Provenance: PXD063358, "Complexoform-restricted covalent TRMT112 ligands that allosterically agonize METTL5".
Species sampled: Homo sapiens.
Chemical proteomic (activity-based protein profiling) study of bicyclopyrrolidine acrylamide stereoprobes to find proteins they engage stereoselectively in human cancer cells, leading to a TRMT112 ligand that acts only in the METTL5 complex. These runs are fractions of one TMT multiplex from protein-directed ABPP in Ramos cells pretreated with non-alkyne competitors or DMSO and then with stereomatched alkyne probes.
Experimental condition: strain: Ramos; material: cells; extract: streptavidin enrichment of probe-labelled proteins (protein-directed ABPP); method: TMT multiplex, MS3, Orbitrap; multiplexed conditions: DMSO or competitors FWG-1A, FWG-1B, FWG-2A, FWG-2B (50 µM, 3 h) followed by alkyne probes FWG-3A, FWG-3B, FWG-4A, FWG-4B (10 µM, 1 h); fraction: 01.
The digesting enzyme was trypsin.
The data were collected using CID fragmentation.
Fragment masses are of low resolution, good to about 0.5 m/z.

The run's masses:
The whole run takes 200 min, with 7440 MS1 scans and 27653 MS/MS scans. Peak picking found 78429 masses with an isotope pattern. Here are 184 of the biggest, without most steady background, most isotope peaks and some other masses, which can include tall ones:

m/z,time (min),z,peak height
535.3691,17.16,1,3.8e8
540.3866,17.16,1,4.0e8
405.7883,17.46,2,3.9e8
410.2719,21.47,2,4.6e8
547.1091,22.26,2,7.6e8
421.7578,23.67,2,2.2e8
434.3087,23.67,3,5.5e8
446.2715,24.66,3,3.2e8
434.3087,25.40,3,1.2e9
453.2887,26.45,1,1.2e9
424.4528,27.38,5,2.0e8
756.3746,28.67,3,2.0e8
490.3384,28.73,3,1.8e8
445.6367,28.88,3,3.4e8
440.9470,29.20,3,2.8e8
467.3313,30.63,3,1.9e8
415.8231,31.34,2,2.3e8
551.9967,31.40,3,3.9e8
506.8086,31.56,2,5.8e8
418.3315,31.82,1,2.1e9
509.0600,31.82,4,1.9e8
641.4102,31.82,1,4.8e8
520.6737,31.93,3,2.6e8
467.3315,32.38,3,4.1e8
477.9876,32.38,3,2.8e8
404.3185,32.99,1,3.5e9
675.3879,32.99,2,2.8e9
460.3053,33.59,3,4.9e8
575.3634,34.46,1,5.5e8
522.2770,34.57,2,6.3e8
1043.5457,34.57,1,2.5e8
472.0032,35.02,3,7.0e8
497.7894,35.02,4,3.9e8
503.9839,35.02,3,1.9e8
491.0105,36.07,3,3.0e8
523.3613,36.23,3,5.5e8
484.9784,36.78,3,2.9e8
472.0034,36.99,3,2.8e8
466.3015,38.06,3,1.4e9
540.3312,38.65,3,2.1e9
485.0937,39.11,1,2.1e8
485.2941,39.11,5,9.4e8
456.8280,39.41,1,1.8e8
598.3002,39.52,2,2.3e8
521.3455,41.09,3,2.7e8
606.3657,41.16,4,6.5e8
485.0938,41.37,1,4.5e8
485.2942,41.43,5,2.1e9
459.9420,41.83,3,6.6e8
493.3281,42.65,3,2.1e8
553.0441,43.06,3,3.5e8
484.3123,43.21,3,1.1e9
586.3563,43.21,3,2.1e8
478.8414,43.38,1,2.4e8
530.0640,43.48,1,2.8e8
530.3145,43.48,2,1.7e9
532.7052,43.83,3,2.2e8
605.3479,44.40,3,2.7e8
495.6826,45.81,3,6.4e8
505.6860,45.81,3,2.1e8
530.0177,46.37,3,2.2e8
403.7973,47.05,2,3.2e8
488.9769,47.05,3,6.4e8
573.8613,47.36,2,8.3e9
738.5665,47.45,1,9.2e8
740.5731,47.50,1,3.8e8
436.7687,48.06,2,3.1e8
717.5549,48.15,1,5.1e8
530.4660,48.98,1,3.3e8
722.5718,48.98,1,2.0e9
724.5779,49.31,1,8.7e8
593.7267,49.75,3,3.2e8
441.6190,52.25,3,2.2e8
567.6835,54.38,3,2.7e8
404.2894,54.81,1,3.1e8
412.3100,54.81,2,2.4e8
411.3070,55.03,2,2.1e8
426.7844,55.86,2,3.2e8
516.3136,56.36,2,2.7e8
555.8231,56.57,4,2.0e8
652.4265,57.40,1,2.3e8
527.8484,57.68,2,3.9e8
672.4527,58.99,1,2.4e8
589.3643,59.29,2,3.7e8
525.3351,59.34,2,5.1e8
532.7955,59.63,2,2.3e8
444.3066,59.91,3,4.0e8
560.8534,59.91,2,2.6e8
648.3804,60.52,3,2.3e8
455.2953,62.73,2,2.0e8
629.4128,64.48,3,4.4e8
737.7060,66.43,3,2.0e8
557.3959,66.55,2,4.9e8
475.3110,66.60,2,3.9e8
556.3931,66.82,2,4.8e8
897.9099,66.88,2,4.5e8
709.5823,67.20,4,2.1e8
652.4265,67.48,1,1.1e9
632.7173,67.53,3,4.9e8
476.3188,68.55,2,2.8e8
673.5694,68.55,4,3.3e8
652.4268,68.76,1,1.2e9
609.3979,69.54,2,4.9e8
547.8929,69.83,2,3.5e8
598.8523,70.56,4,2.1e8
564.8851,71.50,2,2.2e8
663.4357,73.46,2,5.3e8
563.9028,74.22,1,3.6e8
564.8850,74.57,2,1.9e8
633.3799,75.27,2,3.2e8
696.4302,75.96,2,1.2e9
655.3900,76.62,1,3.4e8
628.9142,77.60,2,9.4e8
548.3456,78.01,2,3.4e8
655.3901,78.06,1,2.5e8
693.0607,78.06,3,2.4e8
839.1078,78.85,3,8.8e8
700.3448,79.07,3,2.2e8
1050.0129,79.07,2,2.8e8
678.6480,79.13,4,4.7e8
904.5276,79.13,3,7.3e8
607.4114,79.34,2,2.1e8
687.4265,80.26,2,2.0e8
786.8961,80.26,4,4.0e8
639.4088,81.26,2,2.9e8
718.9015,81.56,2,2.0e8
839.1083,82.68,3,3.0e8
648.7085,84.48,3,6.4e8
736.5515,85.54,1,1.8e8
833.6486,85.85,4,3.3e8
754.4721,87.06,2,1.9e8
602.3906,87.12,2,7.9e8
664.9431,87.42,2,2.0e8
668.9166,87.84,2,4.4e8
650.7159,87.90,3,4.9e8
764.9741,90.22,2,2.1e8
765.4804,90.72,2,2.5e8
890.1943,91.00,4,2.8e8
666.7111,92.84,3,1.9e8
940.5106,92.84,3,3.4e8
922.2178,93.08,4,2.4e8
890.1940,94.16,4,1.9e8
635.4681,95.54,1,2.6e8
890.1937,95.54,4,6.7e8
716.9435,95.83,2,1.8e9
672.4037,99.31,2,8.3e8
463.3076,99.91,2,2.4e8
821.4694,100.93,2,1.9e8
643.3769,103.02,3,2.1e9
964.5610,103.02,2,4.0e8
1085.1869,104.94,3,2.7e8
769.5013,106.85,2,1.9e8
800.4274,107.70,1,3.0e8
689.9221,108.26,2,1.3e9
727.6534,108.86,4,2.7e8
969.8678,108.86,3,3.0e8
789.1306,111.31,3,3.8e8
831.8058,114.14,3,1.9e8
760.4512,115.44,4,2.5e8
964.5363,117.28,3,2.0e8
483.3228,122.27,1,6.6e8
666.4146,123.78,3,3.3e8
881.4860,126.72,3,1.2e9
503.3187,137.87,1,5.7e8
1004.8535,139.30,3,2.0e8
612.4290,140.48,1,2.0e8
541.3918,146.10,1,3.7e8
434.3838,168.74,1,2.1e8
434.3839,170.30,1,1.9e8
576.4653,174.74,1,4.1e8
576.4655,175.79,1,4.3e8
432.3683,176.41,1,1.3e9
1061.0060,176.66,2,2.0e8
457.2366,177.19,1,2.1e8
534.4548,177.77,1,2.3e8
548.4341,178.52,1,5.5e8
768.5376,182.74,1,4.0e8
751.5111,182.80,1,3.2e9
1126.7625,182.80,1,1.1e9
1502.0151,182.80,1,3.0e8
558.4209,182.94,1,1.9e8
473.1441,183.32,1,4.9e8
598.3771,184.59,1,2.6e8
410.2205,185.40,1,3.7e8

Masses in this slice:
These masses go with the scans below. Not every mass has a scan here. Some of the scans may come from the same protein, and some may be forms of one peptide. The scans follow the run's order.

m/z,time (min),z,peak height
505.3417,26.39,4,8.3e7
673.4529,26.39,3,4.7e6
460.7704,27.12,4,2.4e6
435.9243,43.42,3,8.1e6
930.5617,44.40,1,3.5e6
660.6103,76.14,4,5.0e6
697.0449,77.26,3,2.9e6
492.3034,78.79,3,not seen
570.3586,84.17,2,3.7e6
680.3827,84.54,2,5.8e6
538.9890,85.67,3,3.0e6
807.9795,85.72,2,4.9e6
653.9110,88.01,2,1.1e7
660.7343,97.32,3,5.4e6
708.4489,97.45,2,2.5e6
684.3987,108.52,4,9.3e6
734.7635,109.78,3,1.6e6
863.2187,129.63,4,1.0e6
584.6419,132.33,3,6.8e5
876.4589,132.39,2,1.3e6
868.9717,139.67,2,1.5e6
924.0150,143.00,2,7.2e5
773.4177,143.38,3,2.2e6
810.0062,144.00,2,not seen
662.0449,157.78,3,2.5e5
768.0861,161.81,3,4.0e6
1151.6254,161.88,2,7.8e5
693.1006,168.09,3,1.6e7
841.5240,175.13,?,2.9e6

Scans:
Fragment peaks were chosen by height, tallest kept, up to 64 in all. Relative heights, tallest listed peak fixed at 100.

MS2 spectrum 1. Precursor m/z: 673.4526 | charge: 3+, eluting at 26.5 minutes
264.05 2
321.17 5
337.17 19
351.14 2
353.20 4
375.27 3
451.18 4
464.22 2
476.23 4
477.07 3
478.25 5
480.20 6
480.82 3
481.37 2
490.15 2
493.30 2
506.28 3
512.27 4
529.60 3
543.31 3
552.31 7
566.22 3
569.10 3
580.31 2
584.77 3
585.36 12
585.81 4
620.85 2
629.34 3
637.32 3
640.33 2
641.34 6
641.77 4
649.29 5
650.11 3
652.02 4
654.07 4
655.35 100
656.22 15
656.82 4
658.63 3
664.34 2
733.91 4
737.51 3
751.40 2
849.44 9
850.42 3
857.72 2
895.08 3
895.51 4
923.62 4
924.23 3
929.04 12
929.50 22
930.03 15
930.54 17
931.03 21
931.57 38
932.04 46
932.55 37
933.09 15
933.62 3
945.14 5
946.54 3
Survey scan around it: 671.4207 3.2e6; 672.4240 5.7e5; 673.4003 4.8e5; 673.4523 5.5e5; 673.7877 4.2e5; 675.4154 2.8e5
Peak annotations: 552.31 is y2 +TK(+304.21); 849.44 is y5 +PTV; 737.51 is b1 +(+304.21)-K(+304.21); 585.36 is b2²⁺ +K(+304.21); 850.42 is y5+i
Proposed peptides: {"(+304.21)-K(+304.21)K(+304.21)PTVTK(+304.21)": "90%"}

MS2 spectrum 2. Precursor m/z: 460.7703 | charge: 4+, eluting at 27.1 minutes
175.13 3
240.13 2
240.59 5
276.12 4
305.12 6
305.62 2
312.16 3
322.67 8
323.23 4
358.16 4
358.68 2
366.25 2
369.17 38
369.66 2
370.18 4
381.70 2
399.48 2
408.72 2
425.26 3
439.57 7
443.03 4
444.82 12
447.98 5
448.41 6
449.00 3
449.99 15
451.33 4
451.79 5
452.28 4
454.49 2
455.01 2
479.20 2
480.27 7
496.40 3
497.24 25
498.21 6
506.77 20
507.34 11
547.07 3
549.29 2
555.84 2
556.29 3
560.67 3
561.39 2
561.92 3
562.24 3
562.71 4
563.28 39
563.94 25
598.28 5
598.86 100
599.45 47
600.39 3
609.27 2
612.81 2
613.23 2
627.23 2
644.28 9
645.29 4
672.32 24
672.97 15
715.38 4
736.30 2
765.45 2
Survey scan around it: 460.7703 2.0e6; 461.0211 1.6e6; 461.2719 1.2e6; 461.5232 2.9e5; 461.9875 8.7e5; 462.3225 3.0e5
Peak annotations: 175.13 is y1 +R; 312.16 is y2 +H; 369.17 is y3 +G; 497.24 is y4 +Q; 644.28 is y5 +F; 322.67 is y5²⁺; 715.38 is y6 +A; 358.16 is y6²⁺; 561.39 is b2 +(+304.21)-QQ; 506.77 is b6²⁺; 563.28 is b7²⁺ +I; 598.86 is b8²⁺ +A; 672.32 is b9²⁺ +F; 498.21 is y4+i; 645.29 is y5+i
Proposed peptides: {"(+304.21)-QQVRPVIAFQGHR": "99%"}

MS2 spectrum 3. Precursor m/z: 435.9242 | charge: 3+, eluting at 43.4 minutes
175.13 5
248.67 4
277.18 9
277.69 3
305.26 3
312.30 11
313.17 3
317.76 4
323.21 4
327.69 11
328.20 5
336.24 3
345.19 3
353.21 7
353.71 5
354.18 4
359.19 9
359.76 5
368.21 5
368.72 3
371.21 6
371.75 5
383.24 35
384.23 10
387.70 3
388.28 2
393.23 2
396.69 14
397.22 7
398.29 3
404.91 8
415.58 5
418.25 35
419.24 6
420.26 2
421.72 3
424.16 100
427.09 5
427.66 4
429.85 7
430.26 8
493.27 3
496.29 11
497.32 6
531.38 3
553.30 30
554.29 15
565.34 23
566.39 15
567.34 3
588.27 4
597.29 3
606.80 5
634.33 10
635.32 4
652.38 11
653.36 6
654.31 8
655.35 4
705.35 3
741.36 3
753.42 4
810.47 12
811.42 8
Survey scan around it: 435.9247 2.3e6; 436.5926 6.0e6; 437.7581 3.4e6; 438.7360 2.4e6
Peak annotations: 175.13 is y1 +R; 312.30 is y2 +H; 383.24 is y3 +A; 496.29 is y4 +L; 248.67 is y4²⁺; 553.30 is y5 +G; 277.18 is y5²⁺; 654.31 is y6 +T; 327.69 is y6²⁺; 741.36 is y7 +S; 371.21 is y7²⁺; 418.25 is b1 +(+304.21)-L; 565.34 is b2 +F; 652.38 is b3 +S; 753.42 is b4 +T; 810.47 is b5 +G; 634.33 is b3-H2O; 396.69 is b5-H2O²⁺; 384.23 is y3+i; 419.24 is b1+i; 554.29 is y5+i; 635.32 is b3-H2O+i; 653.36 is b3+i; 655.35 is y6+i; 811.42 is b5+i
Proposed peptides: {"(+304.21)-LFSTGLAHR": "99%"}

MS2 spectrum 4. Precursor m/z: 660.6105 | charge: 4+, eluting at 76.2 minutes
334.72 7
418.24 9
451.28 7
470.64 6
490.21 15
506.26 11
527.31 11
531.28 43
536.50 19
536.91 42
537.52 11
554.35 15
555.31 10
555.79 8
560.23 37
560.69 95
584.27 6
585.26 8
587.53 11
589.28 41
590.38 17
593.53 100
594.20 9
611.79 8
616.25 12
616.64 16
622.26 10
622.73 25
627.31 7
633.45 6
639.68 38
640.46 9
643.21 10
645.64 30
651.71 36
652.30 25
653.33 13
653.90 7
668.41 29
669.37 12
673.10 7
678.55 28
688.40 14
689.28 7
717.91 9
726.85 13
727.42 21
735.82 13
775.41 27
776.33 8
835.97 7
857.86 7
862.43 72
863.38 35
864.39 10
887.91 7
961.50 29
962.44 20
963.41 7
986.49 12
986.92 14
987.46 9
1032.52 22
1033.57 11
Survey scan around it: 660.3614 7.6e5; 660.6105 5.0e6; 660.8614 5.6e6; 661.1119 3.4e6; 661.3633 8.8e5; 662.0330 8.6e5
Peak annotations: 490.21 is y4; 589.28 is y5 +V; 688.40 is y6 +V; 775.41 is y7 +S; 862.43 is y8 +S; 961.50 is y9 +V; 1032.52 is y10 +A; 585.26 is y11²⁺ +H; 887.91 is y16²⁺; 986.49 is y18²⁺ +PT; 418.24 is b1 +(+304.21)-L; 531.28 is b2 +I; 668.41 is b3 +H; 334.72 is b3²⁺; 611.79 is b8²⁺; 536.91 is b11³⁺ +TFH; 560.69 is b12³⁺ +A; 593.53 is b13³⁺ +V; 651.71 is b15³⁺ +SS; 726.85 is b10-H2O²⁺; 590.38 is y5+i; 669.37 is b3+i; 689.28 is y6+i; 776.33 is y7+i; 863.38 is y8+i; 962.44 is y9+i; 1033.57 is y10+i
Proposed peptides: {"(+304.21)-LIHPTENITFHAVSSVVNNSR": "99%"}

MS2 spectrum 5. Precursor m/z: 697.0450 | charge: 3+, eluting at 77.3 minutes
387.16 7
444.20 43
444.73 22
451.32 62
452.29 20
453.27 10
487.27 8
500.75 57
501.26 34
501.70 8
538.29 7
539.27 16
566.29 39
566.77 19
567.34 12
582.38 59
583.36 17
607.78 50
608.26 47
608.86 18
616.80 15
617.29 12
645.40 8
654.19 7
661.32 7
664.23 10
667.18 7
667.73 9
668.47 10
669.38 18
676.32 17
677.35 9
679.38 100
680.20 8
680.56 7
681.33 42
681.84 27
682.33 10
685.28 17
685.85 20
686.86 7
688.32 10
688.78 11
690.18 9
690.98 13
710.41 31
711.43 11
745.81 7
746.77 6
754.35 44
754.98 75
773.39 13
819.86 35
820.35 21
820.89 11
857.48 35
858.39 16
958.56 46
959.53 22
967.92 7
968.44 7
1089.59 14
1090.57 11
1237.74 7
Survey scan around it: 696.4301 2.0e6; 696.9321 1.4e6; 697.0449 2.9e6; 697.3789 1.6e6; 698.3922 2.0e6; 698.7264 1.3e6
Peak annotations: 451.32 is y1 +K(+304.21); 582.38 is y2 +M; 710.41 is y3 +Q; 857.48 is y4 +F; 958.56 is y5 +T; 1089.59 is y6 +M; 539.27 is b2 +(+304.21)-AY; 773.39 is b4 +PH; 387.16 is b4²⁺; 444.20 is b5²⁺ +N; 500.75 is b6²⁺ +L; 566.29 is b7²⁺ +M; 616.80 is b8²⁺ +T; 754.35 is b10²⁺ +FQ; 819.86 is b11²⁺ +M; 607.78 is b8-H2O²⁺; 681.33 is b9-H2O²⁺; 452.29 is y1+i; 583.36 is y2+i; 711.43 is y3+i; 858.39 is y4+i; 959.53 is y5+i; 1090.57 is y6+i
Proposed peptides: {"(+304.21)-AYPHNLMTFQMK(+304.21)": "99%"}

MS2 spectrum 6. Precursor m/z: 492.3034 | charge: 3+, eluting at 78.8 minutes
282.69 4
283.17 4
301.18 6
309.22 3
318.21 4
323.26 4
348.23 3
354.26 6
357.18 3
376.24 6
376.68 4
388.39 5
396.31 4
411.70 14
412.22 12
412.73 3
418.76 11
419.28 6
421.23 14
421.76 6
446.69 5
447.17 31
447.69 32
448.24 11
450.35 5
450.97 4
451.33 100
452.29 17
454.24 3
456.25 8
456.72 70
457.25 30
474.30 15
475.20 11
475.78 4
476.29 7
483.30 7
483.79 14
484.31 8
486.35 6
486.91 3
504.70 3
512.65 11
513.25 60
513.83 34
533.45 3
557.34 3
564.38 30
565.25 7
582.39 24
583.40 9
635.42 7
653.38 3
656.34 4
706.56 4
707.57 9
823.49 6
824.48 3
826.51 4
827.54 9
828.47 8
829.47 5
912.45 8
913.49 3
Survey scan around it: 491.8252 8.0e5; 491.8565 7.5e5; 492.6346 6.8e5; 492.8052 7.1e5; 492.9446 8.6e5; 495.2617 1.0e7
Peak annotations: 451.33 is y1 +K(+304.21); 564.38 is y2 +L; 456.72 is b5²⁺; 513.25 is b6²⁺ +L; 447.17 is y5²⁺ or b5-H2O²⁺
Proposed peptides: {"(+304.21)-FMLTNLK(+304.21)": "85%"}

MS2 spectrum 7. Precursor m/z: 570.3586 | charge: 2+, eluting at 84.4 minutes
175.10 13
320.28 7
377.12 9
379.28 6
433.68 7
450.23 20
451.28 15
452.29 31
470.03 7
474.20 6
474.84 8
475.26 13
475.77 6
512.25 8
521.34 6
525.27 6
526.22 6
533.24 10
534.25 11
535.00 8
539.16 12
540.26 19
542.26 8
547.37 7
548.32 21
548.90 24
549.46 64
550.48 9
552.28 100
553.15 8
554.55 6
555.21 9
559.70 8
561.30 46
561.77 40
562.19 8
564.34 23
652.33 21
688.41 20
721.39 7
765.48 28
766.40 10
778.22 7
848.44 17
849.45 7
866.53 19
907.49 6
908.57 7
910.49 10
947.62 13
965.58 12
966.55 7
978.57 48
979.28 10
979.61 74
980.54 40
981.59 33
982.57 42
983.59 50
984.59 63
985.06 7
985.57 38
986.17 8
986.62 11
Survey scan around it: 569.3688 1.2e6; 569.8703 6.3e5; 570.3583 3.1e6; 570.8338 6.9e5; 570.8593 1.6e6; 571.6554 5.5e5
Peak annotations: 175.10 is y1 +R; 688.41 is y6; 452.29 is b1 +(+304.21)-F; 539.16 is b2 +S; 652.33 is b3 +I; 765.48 is b4 +L; 866.53 is b5 +T; 965.58 is b6 +V; 521.34 is b2-H2O; 848.44 is b5-H2O; 947.62 is b6-H2O; 561.30 is p-H2O²⁺; 766.40 is b4+i; 849.45 is b5-H2O+i; 966.55 is b6+i
Proposed peptides: {"(+304.21)-FSILTVR": "50%", "(+304.21)-FSLLTVR": "50%"}

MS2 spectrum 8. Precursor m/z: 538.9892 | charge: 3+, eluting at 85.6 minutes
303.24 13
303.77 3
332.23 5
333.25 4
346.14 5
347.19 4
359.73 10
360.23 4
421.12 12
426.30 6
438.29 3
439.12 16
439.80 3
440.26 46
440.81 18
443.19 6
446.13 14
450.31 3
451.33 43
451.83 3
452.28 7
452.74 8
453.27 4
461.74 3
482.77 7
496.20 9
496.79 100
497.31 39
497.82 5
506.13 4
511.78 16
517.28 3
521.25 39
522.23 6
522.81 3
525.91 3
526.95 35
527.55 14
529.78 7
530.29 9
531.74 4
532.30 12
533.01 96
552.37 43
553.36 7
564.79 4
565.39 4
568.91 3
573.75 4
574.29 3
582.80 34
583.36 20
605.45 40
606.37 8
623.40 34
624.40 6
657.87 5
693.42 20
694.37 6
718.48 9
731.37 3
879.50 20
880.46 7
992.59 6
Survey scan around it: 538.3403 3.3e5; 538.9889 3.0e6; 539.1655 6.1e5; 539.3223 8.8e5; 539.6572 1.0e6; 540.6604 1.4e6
Peak annotations: 451.33 is y1 +K(+304.21); 552.37 is y2 +T; 623.40 is y3 +A; 525.91 is y6²⁺ +QWL; 565.39 is b2 +(+304.21)-M(+15.99)L; 693.42 is b3 +Q; 879.50 is b4 +W; 440.26 is b4²⁺; 992.59 is b5 +L; 496.79 is b5²⁺; 532.30 is b6²⁺ +A; 605.45 is y3-H2O; 718.48 is y4-H2O; 359.73 is y4-H2O²⁺; 452.74 is y5-H2O²⁺; 582.80 is b7²⁺ or y7²⁺; 533.01 is p-H2O³⁺; 553.36 is y2+i; 624.40 is y3+i; 694.37 is b3+i; 880.46 is b4+i
Proposed peptides: {"(+304.21)-M(+15.99)LQWLATK(+304.21)": "99%"}

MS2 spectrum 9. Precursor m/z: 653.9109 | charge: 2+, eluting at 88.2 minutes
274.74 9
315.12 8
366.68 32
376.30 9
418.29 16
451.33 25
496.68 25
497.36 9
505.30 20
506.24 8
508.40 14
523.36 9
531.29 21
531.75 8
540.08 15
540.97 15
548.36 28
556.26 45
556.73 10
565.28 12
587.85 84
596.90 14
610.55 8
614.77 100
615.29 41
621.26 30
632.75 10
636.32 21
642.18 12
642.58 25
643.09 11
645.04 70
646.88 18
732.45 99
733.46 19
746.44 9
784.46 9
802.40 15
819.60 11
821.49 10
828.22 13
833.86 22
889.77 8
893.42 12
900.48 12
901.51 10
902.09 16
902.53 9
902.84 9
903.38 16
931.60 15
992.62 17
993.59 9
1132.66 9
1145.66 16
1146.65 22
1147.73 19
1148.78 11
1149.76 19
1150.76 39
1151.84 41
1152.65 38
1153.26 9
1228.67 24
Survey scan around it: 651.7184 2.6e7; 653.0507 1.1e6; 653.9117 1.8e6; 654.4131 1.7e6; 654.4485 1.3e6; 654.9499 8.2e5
Peak annotations: 784.46 is y7; 931.60 is y8 +F; 376.30 is b1 +(+304.21)-A; 523.36 is b2 +F; 636.32 is b3 +L; 821.49 is b5 +GQ; 1132.66 is b8 +VLV; 505.30 is b2-H2O; 645.04 is p-H2O²⁺; 506.24 is b2-H2O+i
Proposed peptides: {"(+304.21)-AFLGQVLVR": "60%"}

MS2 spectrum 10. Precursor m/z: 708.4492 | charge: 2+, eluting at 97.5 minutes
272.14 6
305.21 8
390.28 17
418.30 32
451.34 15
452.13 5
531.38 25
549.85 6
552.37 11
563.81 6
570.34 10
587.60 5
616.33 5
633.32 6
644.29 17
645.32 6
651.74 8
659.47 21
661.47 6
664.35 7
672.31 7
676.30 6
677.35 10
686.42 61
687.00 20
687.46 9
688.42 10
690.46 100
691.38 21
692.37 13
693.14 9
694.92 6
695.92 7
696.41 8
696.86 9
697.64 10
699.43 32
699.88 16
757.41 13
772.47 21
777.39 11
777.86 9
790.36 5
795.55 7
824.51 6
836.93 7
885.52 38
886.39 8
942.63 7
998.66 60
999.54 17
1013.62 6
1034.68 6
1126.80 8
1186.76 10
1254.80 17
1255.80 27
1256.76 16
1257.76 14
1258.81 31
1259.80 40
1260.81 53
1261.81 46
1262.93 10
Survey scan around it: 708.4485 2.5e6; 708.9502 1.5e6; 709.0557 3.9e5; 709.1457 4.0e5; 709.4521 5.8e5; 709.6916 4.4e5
Peak annotations: 272.14 is y2 +PR; 644.29 is y6; 757.41 is y7 +L; 885.52 is y8 +Q; 998.66 is y9 +I; 418.30 is b1 +(+304.21)-I; 659.47 is b3 +IQ; 772.47 is b4 +L; 942.63 is b6 +LG; 1126.80 is b8-H2O; 390.28 is a1; 531.38 is b2 or y5; 699.43 is p-H2O²⁺; 645.32 is y6+i; 886.39 is y8+i; 999.54 is y9+i
Proposed peptides: {"(+304.21)-IIQLLGTTPR": "99%"}

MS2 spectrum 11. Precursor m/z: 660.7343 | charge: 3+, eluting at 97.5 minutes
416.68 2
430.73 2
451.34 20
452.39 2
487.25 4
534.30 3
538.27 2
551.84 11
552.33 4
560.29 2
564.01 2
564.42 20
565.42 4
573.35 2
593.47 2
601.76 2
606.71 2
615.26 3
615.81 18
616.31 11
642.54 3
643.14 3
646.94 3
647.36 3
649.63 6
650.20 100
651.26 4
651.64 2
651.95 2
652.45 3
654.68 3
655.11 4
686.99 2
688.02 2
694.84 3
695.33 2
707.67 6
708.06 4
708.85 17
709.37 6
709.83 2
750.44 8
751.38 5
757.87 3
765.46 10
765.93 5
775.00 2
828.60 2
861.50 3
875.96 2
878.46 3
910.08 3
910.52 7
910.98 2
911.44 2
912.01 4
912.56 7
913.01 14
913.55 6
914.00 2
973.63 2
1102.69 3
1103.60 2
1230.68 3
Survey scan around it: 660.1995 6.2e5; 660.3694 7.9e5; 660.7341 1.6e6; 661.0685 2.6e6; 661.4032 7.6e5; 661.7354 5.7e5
Peak annotations: 451.34 is y1 +K(+304.21); 564.42 is y2 +L; 750.44 is y3 +W; 878.46 is y4 +Q; 973.63 is b7; 1102.69 is b8 +E; 1230.68 is b9 +Q; 615.81 is b9²⁺; 708.85 is b10²⁺ +W; 765.46 is b11²⁺ +L; 861.50 is y4-NH3; 551.84 is b8²⁺ or y6-H2O²⁺; 452.39 is y1+i; 565.42 is y2+i; 751.38 is y3+i; 1103.60 is b8+i
Proposed peptides: {"(+304.21)-RGTAGLLEQWLK(+304.21)": "99%"}

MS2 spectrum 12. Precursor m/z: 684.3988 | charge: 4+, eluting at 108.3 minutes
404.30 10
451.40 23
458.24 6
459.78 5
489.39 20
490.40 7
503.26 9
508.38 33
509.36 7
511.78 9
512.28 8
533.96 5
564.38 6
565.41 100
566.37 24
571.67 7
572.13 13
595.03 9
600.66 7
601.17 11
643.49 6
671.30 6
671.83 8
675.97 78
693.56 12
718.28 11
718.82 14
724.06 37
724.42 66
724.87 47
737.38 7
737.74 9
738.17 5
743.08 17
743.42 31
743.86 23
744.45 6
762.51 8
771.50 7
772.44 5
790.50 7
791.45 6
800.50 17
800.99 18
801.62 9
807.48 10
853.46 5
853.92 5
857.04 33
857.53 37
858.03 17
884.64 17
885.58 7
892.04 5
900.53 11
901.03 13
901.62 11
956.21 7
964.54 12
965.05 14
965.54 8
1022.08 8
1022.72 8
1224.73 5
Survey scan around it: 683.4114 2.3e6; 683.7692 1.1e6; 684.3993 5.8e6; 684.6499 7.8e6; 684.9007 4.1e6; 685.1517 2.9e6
Peak annotations: 451.40 is y1 +K(+304.21); 508.38 is y2 +G; 565.41 is y3 +G; 807.48 is y5 +NQ; 404.30 is y5²⁺; 1022.72 is y7 +SQ; 511.78 is y7²⁺; 743.86 is b11²⁺; 800.50 is b12²⁺ +L; 857.04 is b13²⁺ +L; 901.03 is b14²⁺ +S; 965.05 is b15²⁺ +Q; 1022.08 is b16²⁺ +N; 790.50 is y5-NH3; 693.56 is y4 or b10²⁺; 509.36 is y2+i; 566.37 is y3+i
Proposed peptides: {"ALPGQLK(+304.21)PFETLLSQNQGGK(+304.21)": "99%"}

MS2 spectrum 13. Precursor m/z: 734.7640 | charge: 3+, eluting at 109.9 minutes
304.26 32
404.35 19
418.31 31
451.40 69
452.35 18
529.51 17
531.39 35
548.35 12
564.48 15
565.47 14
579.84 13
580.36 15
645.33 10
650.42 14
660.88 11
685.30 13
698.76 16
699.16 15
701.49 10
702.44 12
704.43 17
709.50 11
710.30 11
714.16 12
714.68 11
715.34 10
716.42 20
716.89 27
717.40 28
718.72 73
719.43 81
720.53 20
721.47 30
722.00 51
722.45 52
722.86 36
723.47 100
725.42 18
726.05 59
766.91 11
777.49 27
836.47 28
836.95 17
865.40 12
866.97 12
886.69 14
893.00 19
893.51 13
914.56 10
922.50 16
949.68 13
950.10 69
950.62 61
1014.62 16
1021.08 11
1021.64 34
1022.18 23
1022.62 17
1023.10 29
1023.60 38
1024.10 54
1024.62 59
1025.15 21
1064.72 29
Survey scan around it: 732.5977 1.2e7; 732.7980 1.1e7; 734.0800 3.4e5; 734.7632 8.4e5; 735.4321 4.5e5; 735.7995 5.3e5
Peak annotations: 304.26 is y2 +ER; 836.47 is y12²⁺; 418.31 is b1 +(+304.21)-L; 531.39 is b2 +L; 950.10 is b12²⁺; 1014.62 is b13²⁺ +E; 893.00 is y13²⁺ or b11²⁺
Proposed peptides: {"(+304.21)-LLPGFTTLGFK(+304.21)DER": "90%"}

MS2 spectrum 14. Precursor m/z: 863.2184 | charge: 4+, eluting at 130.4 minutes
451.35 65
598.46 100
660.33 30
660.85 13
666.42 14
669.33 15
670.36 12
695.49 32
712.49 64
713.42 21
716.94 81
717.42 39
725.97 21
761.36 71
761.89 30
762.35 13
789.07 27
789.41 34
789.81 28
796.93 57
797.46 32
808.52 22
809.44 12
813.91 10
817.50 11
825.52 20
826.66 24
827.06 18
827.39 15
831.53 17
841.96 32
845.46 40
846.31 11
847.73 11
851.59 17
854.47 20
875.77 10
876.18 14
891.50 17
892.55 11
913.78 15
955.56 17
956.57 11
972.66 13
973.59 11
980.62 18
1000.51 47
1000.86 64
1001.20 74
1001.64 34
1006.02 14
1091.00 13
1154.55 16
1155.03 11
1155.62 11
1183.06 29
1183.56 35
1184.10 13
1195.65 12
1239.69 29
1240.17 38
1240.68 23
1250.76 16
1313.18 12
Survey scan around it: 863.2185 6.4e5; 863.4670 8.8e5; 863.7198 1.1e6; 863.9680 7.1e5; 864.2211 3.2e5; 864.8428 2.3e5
Peak annotations: 451.35 is y1 +K(+304.21); 598.46 is y2 +F; 712.49 is y3 +N; 825.52 is y4 +L; 972.66 is y5 +F; 666.42 is b3 +(+304.21)-TFI; 1195.65 is b9; 891.50 is b14²⁺; 1091.00 is b18²⁺; 1154.55 is b19²⁺ +Q; 1183.56 is b20²⁺ +G; 1239.69 is b21²⁺ +I; 1313.18 is b22²⁺ +F; 808.52 is y4-NH3; 955.56 is y5-NH3; 713.42 is y3+i; 809.44 is y4-NH3+i; 956.57 is y5-NH3+i
Proposed peptides: {"(+304.21)-TFIGPGGNM(+15.99)PGYLRPETAQGIFLNFK(+304.21)": "90%"}

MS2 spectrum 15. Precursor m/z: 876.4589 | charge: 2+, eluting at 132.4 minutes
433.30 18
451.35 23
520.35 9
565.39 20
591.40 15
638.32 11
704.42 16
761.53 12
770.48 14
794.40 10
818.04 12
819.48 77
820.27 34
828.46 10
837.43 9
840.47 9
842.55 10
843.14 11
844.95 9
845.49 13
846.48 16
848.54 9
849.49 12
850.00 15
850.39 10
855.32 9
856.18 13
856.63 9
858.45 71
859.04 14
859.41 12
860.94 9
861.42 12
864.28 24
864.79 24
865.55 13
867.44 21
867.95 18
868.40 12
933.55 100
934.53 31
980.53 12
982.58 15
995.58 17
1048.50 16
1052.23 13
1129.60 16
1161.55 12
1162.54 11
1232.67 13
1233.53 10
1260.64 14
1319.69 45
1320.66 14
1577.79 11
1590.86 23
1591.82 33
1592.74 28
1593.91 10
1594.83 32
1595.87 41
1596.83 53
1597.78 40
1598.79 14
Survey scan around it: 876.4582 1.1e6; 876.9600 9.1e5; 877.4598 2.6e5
Peak annotations: 770.48 is y6; 933.55 is y7 +Y; 1048.50 is y8 +D; 1161.55 is y9 +L; 1232.67 is y10 +A; 1319.69 is y11 +S; 433.30 is b1 +(+304.21)-Q; 520.35 is b2 +S; 591.40 is b3 +A; 704.42 is b4 +L; 819.48 is b5 +D; 982.58 is b6 +Y; 1129.60 is b7 +F; 1260.64 is b8 +M; 1577.79 is b11 +FAV; 867.44 is p-H2O²⁺; 934.53 is y7+i; 1162.54 is y9+i; 1233.53 is y10+i; 1320.66 is y11+i
Proposed peptides: {"(+304.21)-QSALDYFMFAVR": "99%"}

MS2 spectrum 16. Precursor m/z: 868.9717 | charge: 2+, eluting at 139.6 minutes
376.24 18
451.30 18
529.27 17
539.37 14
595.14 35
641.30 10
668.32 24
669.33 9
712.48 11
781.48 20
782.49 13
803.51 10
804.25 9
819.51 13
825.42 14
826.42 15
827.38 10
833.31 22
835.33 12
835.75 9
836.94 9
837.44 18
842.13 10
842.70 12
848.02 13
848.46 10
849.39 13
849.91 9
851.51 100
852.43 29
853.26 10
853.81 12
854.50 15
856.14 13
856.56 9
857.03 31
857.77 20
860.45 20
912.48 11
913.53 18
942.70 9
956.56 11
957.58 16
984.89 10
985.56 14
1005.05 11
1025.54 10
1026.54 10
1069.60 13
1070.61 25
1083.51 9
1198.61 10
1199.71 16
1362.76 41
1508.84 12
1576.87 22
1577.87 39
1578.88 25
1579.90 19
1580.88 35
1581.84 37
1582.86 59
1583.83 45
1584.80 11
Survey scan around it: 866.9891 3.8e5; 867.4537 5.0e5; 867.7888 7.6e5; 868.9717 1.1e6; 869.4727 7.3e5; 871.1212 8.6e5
Peak annotations: 712.48 is y6; 825.42 is y7 +L; 956.56 is y8 +M; 1069.60 is y9 +L; 1198.61 is y10 +E; 376.24 is b1 +(+304.21)-A; 539.37 is b2 +Y; 668.32 is b3 +E; 781.48 is b4 +L; 912.48 is b5 +M; 1025.54 is b6 +L; 669.33 is b3+i
Proposed peptides: {"(+304.21)-AYELMLGFYGIR": "90%"}

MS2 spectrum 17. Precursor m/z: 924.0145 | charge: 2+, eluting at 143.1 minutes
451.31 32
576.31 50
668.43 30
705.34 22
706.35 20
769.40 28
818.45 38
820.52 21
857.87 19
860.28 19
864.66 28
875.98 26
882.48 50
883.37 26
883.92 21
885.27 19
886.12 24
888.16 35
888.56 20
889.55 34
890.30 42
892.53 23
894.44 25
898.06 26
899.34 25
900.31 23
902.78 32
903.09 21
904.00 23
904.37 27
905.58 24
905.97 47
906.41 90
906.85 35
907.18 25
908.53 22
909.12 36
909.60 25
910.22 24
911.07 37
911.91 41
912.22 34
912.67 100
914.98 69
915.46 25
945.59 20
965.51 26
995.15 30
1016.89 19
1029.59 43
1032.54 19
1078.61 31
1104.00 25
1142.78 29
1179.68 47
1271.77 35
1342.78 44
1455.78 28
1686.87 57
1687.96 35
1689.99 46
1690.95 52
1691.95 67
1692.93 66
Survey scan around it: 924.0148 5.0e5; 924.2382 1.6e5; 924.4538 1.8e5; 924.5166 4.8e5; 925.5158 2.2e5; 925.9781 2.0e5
Peak annotations: 576.31 is y5; 705.34 is y6 +E; 818.45 is y7 +L; 965.51 is y8 +F; 1078.61 is y9 +L; 1179.68 is y10 +T; 1342.78 is y11 +Y; 1455.78 is y12 +L; 668.43 is b3 +(+304.21)-SLY; 769.40 is b4 +T; 882.48 is b5 +L; 1029.59 is b6 +F; 1142.78 is b7 +L; 1271.77 is b8 +E; 864.66 is b5-H2O; 914.98 is p-H2O²⁺; 883.37 is b5+i
Proposed peptides: {"(+304.21)-SLYTLFLESVQSR": "99%"}

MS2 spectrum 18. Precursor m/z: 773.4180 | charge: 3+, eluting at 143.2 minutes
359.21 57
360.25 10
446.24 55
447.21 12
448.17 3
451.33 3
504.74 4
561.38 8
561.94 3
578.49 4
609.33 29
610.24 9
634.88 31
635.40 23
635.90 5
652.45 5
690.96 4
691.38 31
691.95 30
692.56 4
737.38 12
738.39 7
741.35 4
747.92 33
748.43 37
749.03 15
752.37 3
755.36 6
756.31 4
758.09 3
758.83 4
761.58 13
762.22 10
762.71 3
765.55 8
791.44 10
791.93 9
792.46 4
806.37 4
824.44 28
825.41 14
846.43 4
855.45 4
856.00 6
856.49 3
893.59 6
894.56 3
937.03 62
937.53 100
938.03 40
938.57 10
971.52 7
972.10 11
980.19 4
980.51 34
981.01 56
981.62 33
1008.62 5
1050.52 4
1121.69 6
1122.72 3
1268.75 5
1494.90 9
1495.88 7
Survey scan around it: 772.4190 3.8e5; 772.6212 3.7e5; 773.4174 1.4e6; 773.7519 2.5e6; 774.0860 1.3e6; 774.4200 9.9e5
Peak annotations: 359.21 is y3 +PSR; 446.24 is y4 +S; 609.33 is y5 +Y; 737.38 is y6 +Q; 824.44 is y7 +S; 937.53 is y8 +L; 1050.52 is y9 +L; 652.45 is b3 +(+304.21)-YLA; 765.55 is b4 +L; 893.59 is b5 +Q; 1008.62 is b6 +D; 1121.69 is b7 +L; 1268.75 is b8 +M(+15.99); 634.88 is b8²⁺; 691.38 is b9²⁺ +L; 1494.90 is b10 +L; 747.92 is b10²⁺; 791.44 is b11²⁺ +S; 855.45 is b12²⁺ +Q; 937.03 is b13²⁺ +Y; 981.01 is b14²⁺ +S; 806.37 is y7-H2O; 971.52 is b14-H2O²⁺; 360.25 is y3+i; 447.21 is y4+i; 610.24 is y5+i; 738.39 is y6+i; 825.41 is y7+i; 894.56 is b5+i; 1122.72 is b7+i; 1495.88 is b10+i
Proposed peptides: {"(+304.21)-YLALQDLM(+15.99)LLSQYSPSR": "99%"}

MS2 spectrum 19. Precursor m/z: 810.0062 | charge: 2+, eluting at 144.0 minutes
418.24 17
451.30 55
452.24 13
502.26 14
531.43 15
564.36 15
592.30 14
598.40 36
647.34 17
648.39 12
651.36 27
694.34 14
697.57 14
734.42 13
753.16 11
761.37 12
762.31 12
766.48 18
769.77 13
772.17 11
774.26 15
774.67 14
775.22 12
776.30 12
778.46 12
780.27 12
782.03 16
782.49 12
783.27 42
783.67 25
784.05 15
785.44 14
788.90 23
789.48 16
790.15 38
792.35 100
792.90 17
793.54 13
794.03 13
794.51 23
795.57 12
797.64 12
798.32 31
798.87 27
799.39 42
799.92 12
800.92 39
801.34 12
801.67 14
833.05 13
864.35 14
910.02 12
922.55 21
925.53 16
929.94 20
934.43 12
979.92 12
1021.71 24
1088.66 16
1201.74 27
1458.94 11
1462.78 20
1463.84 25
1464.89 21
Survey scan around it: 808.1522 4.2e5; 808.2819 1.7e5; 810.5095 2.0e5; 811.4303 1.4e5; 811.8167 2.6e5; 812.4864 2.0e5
Peak annotations: 451.30 is y1 +K(+304.21); 598.40 is y2 +F; 697.57 is y3 +V; 925.53 is y5 +DI; 1088.66 is y6 +Y; 1201.74 is y7 +L; 418.24 is b1 +(+304.21)-L; 531.43 is b2 +L; 694.34 is b3 +Y; 922.55 is b5 +DI; 1021.71 is b6 +V; 800.92 is p-H2O²⁺; 452.24 is y1+i
Proposed peptides: {"(+304.21)-LLYDIVFK(+304.21)": "99%"}

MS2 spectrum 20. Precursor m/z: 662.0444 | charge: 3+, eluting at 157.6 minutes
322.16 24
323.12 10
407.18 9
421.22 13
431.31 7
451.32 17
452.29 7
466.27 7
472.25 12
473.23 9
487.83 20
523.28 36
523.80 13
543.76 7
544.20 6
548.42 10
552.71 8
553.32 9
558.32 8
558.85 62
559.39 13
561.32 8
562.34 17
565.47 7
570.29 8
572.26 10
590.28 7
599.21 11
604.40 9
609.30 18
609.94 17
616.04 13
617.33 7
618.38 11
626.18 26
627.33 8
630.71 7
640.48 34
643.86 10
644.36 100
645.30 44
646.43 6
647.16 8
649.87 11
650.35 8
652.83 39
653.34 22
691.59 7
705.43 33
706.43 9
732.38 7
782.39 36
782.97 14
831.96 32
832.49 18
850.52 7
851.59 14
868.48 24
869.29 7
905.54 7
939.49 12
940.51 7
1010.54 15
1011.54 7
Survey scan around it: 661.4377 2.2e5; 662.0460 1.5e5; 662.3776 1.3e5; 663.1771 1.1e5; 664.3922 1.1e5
Peak annotations: 322.16 is y2 +FR; 421.22 is y3 +V; 705.43 is y6 +GQV; 868.48 is y7 +Y; 939.49 is y8 +A; 1010.54 is y9 +A; 562.34 is y10²⁺ +I; 604.40 is b3 +(+304.21)-SVL; 523.28 is b7²⁺; 558.85 is b8²⁺ +A; 640.48 is b9²⁺ +Y; 782.39 is b12²⁺ +GQV; 831.96 is b13²⁺ +V; 905.54 is b14²⁺ +F; 706.43 is y6+i; 869.29 is y7+i; 940.51 is y8+i; 1011.54 is y9+i
Proposed peptides: {"(+304.21)-SVLEQIAAYGQVVFR": "90%"}

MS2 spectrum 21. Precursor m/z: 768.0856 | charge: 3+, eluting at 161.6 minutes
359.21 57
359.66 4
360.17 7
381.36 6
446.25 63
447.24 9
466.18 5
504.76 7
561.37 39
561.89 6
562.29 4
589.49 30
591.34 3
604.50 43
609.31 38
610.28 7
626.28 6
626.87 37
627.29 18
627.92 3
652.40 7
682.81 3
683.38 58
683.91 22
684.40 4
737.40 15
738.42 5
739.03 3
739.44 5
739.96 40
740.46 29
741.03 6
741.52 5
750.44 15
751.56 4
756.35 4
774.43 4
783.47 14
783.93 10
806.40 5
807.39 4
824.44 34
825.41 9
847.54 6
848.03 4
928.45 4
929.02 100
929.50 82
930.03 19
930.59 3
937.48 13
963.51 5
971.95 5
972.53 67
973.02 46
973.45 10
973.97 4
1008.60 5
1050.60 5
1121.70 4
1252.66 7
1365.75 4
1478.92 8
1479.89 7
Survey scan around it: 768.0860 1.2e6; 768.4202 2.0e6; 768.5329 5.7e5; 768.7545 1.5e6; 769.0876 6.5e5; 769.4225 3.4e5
Relative to scan 18, this peptide measures about 16.00 Da lighter. The peaks in common include that scan's b7, y3, y4, y5, y6, y7, y8 and y9. Shifted by that mass, divided by the ion's charge: scan 18's b8 to 1252.66, b8²⁺ to 626.87, b9²⁺ to 683.38, b10 to 1478.92, b10²⁺ to 739.96.
Peak annotations: 359.21 is y3 +PSR; 446.25 is y4 +S; 609.31 is y5 +Y; 737.40 is y6 +Q; 824.44 is y7 +S; 937.48 is y8 +L; 1050.60 is y9 +L; 652.40 is b3 +(+304.21)-YLA; 1008.60 is b6 +LQD; 1121.70 is b7 +L; 561.37 is b7²⁺; 1252.66 is b8 +M; 626.87 is b8²⁺; 1365.75 is b9 +L; 683.38 is b9²⁺; 1478.92 is b10 +L; 739.96 is b10²⁺; 783.47 is b11²⁺ +S; 847.54 is b12²⁺ +Q; 929.02 is b13²⁺ +Y; 972.53 is b14²⁺ +S; 806.40 is y7-H2O; 774.43 is b11-H2O²⁺; 963.51 is b14-H2O²⁺; 447.24 is y4+i; 610.28 is y5+i; 738.42 is y6+i; 825.41 is y7+i; 1479.89 is b10+i
Proposed peptides: {"(+304.21)-YLALQDLMLLSQYSPSR": "99%"}

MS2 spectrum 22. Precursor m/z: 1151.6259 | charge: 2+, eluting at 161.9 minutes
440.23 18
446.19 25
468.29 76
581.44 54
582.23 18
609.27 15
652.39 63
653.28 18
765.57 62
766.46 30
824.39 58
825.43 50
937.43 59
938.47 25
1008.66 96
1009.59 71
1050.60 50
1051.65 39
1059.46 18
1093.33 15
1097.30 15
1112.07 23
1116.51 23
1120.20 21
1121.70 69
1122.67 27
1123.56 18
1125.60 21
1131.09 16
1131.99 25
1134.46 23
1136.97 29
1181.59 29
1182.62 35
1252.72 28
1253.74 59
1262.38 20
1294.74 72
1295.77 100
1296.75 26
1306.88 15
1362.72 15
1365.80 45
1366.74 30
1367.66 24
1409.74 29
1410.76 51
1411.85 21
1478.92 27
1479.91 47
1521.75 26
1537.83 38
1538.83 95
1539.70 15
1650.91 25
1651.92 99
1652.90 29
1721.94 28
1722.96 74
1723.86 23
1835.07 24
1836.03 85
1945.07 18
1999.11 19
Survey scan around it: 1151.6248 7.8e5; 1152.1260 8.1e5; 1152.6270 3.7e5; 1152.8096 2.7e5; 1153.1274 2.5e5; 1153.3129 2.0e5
Same neutral mass as scan 21, at another charge and at about the same time. Shared peaks include scan 21's b8, b9, b10, y4, y5, y7, y8 and y9.
Peak annotations: 446.19 is y4; 609.27 is y5 +Y; 824.39 is y7 +SQ; 937.43 is y8 +L; 1050.60 is y9 +L; 1181.59 is y10 +M; 1294.74 is y11 +L; 1409.74 is y12 +D; 1537.83 is y13 +Q; 1650.91 is y14 +L; 1721.94 is y15 +A; 1835.07 is y16 +L; 468.29 is b1 +(+304.21)-Y; 581.44 is b2 +L; 652.39 is b3 +A; 765.57 is b4 +L; 1008.66 is b6 +QD; 1121.70 is b7 +L; 1252.72 is b8 +M; 1365.80 is b9 +L; 1478.92 is b10 +L; 440.23 is a1; 653.28 is b3+i; 766.46 is b4+i; 938.47 is y8+i; 1009.59 is b6+i; 1051.65 is y9+i; 1122.67 is b7+i; 1366.74 is b9+i
Proposed peptides: {"(+304.21)-YLALQDLMLLSQYSPSR": "99%"}

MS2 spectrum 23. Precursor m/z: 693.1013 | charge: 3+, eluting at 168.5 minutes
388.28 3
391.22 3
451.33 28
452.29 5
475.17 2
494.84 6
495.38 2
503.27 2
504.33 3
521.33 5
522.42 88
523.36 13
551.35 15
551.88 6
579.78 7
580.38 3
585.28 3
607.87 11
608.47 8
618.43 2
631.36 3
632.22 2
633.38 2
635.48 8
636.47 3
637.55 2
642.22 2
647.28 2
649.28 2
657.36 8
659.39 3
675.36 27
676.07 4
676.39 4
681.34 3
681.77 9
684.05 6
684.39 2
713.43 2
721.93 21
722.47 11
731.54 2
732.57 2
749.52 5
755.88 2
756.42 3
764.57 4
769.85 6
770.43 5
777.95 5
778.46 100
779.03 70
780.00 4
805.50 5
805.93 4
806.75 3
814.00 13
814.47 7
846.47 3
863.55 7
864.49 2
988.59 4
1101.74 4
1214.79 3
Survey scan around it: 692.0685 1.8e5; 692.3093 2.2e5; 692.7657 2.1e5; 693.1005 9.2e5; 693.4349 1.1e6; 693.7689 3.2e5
Peak annotations: -
Proposed peptides: no confident match

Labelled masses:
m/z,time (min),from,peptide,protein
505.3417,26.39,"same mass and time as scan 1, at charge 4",(+304.21)-K(+304.21)K(+304.21)PTVTK(+304.21),TRAM1
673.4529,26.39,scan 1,(+304.21)-K(+304.21)K(+304.21)PTVTK(+304.21),TRAM1
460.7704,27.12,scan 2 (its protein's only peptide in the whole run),(+304.21)-QQVRPVIAFQGHR,ELL3 (rests on one peptide)
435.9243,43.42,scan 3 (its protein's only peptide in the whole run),(+304.21)-LFSTGLAHR,DDX51 (rests on one peptide)
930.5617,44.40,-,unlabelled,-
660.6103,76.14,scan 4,(+304.21)-LIHPTENITFHAVSSVVNNSR,HMCES
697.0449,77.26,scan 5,(+304.21)-AYPHNLMTFQMK(+304.21),TRAM1
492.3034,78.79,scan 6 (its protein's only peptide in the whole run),(+304.21)-FMLTNLK(+304.21),BECN1 (rests on one peptide)
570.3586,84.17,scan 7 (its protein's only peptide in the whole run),(+304.21)-FSILTVR (I or L uncertain),RYR2 (or a close relative) (rests on one peptide)
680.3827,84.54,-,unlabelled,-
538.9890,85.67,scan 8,(+304.21)-M(+15.99)LQWLATK(+304.21),HMCES
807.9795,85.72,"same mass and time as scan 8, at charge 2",(+304.21)-M(+15.99)LQWLATK(+304.21),HMCES
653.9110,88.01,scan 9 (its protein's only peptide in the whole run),(+304.21)-AFLGQVLVR (uncertain),"MPG, if the peptide is right (rests on one peptide)"
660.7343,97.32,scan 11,(+304.21)-RGTAGLLEQWLK(+304.21),HMCES
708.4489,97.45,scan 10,(+304.21)-IIQLLGTTPR,FOCAD
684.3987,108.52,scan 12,ALPGQLK(+304.21)PFETLLSQNQGGK(+304.21),GSTP1
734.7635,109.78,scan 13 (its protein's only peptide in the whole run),(+304.21)-LLPGFTTLGFK(+304.21)DER,BRD9 (rests on one peptide)
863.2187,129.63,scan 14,(+304.21)-TFIGPGGNM(+15.99)PGYLRPETAQGIFLNFK(+304.21),GARS1
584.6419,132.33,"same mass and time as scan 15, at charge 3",(+304.21)-QSALDYFMFAVR,OGFR
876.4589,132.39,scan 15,(+304.21)-QSALDYFMFAVR,OGFR
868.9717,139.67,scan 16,(+304.21)-AYELMLGFYGIR,OGFR
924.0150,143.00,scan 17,(+304.21)-SLYTLFLESVQSR,TUBGCP5
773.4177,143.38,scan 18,(+304.21)-YLALQDLM(+15.99)LLSQYSPSR,NDC1
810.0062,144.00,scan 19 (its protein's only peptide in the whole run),(+304.21)-LLYDIVFK(+304.21),SP100 (rests on one peptide)
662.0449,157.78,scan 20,(+304.21)-SVLEQIAAYGQVVFR,TUBGCP5
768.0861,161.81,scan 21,(+304.21)-YLALQDLMLLSQYSPSR,NDC1
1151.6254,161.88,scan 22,(+304.21)-YLALQDLMLLSQYSPSR,NDC1
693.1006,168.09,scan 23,unlabelled,-
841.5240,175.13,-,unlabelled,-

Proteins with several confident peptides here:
- Scans 1 and 5: 2 peptides of Translocating chain-associated membrane protein 1 (TRAM1, Q15629). These scans cover residues 155-166 and 336-342 of its 374 residues.
- Scans 4, 8 and 11: 3 peptides of Abasic site processing protein HMCES (HMCES, Q96FZ2). These scans cover residues 240-260, 287-294 and 328-339 of its 354 residues.
- Scans 15 and 16: 2 peptides of Opioid growth factor receptor (OGFR, Q9NZT2). These scans cover residues 170-181 and 251-262 of its 677 residues.
- Scans 17 and 20: 2 peptides of Gamma-tubulin complex component 5 (TUBGCP5, Q96RT8). These scans cover residues 312-326 and 591-603 of its 1024 residues.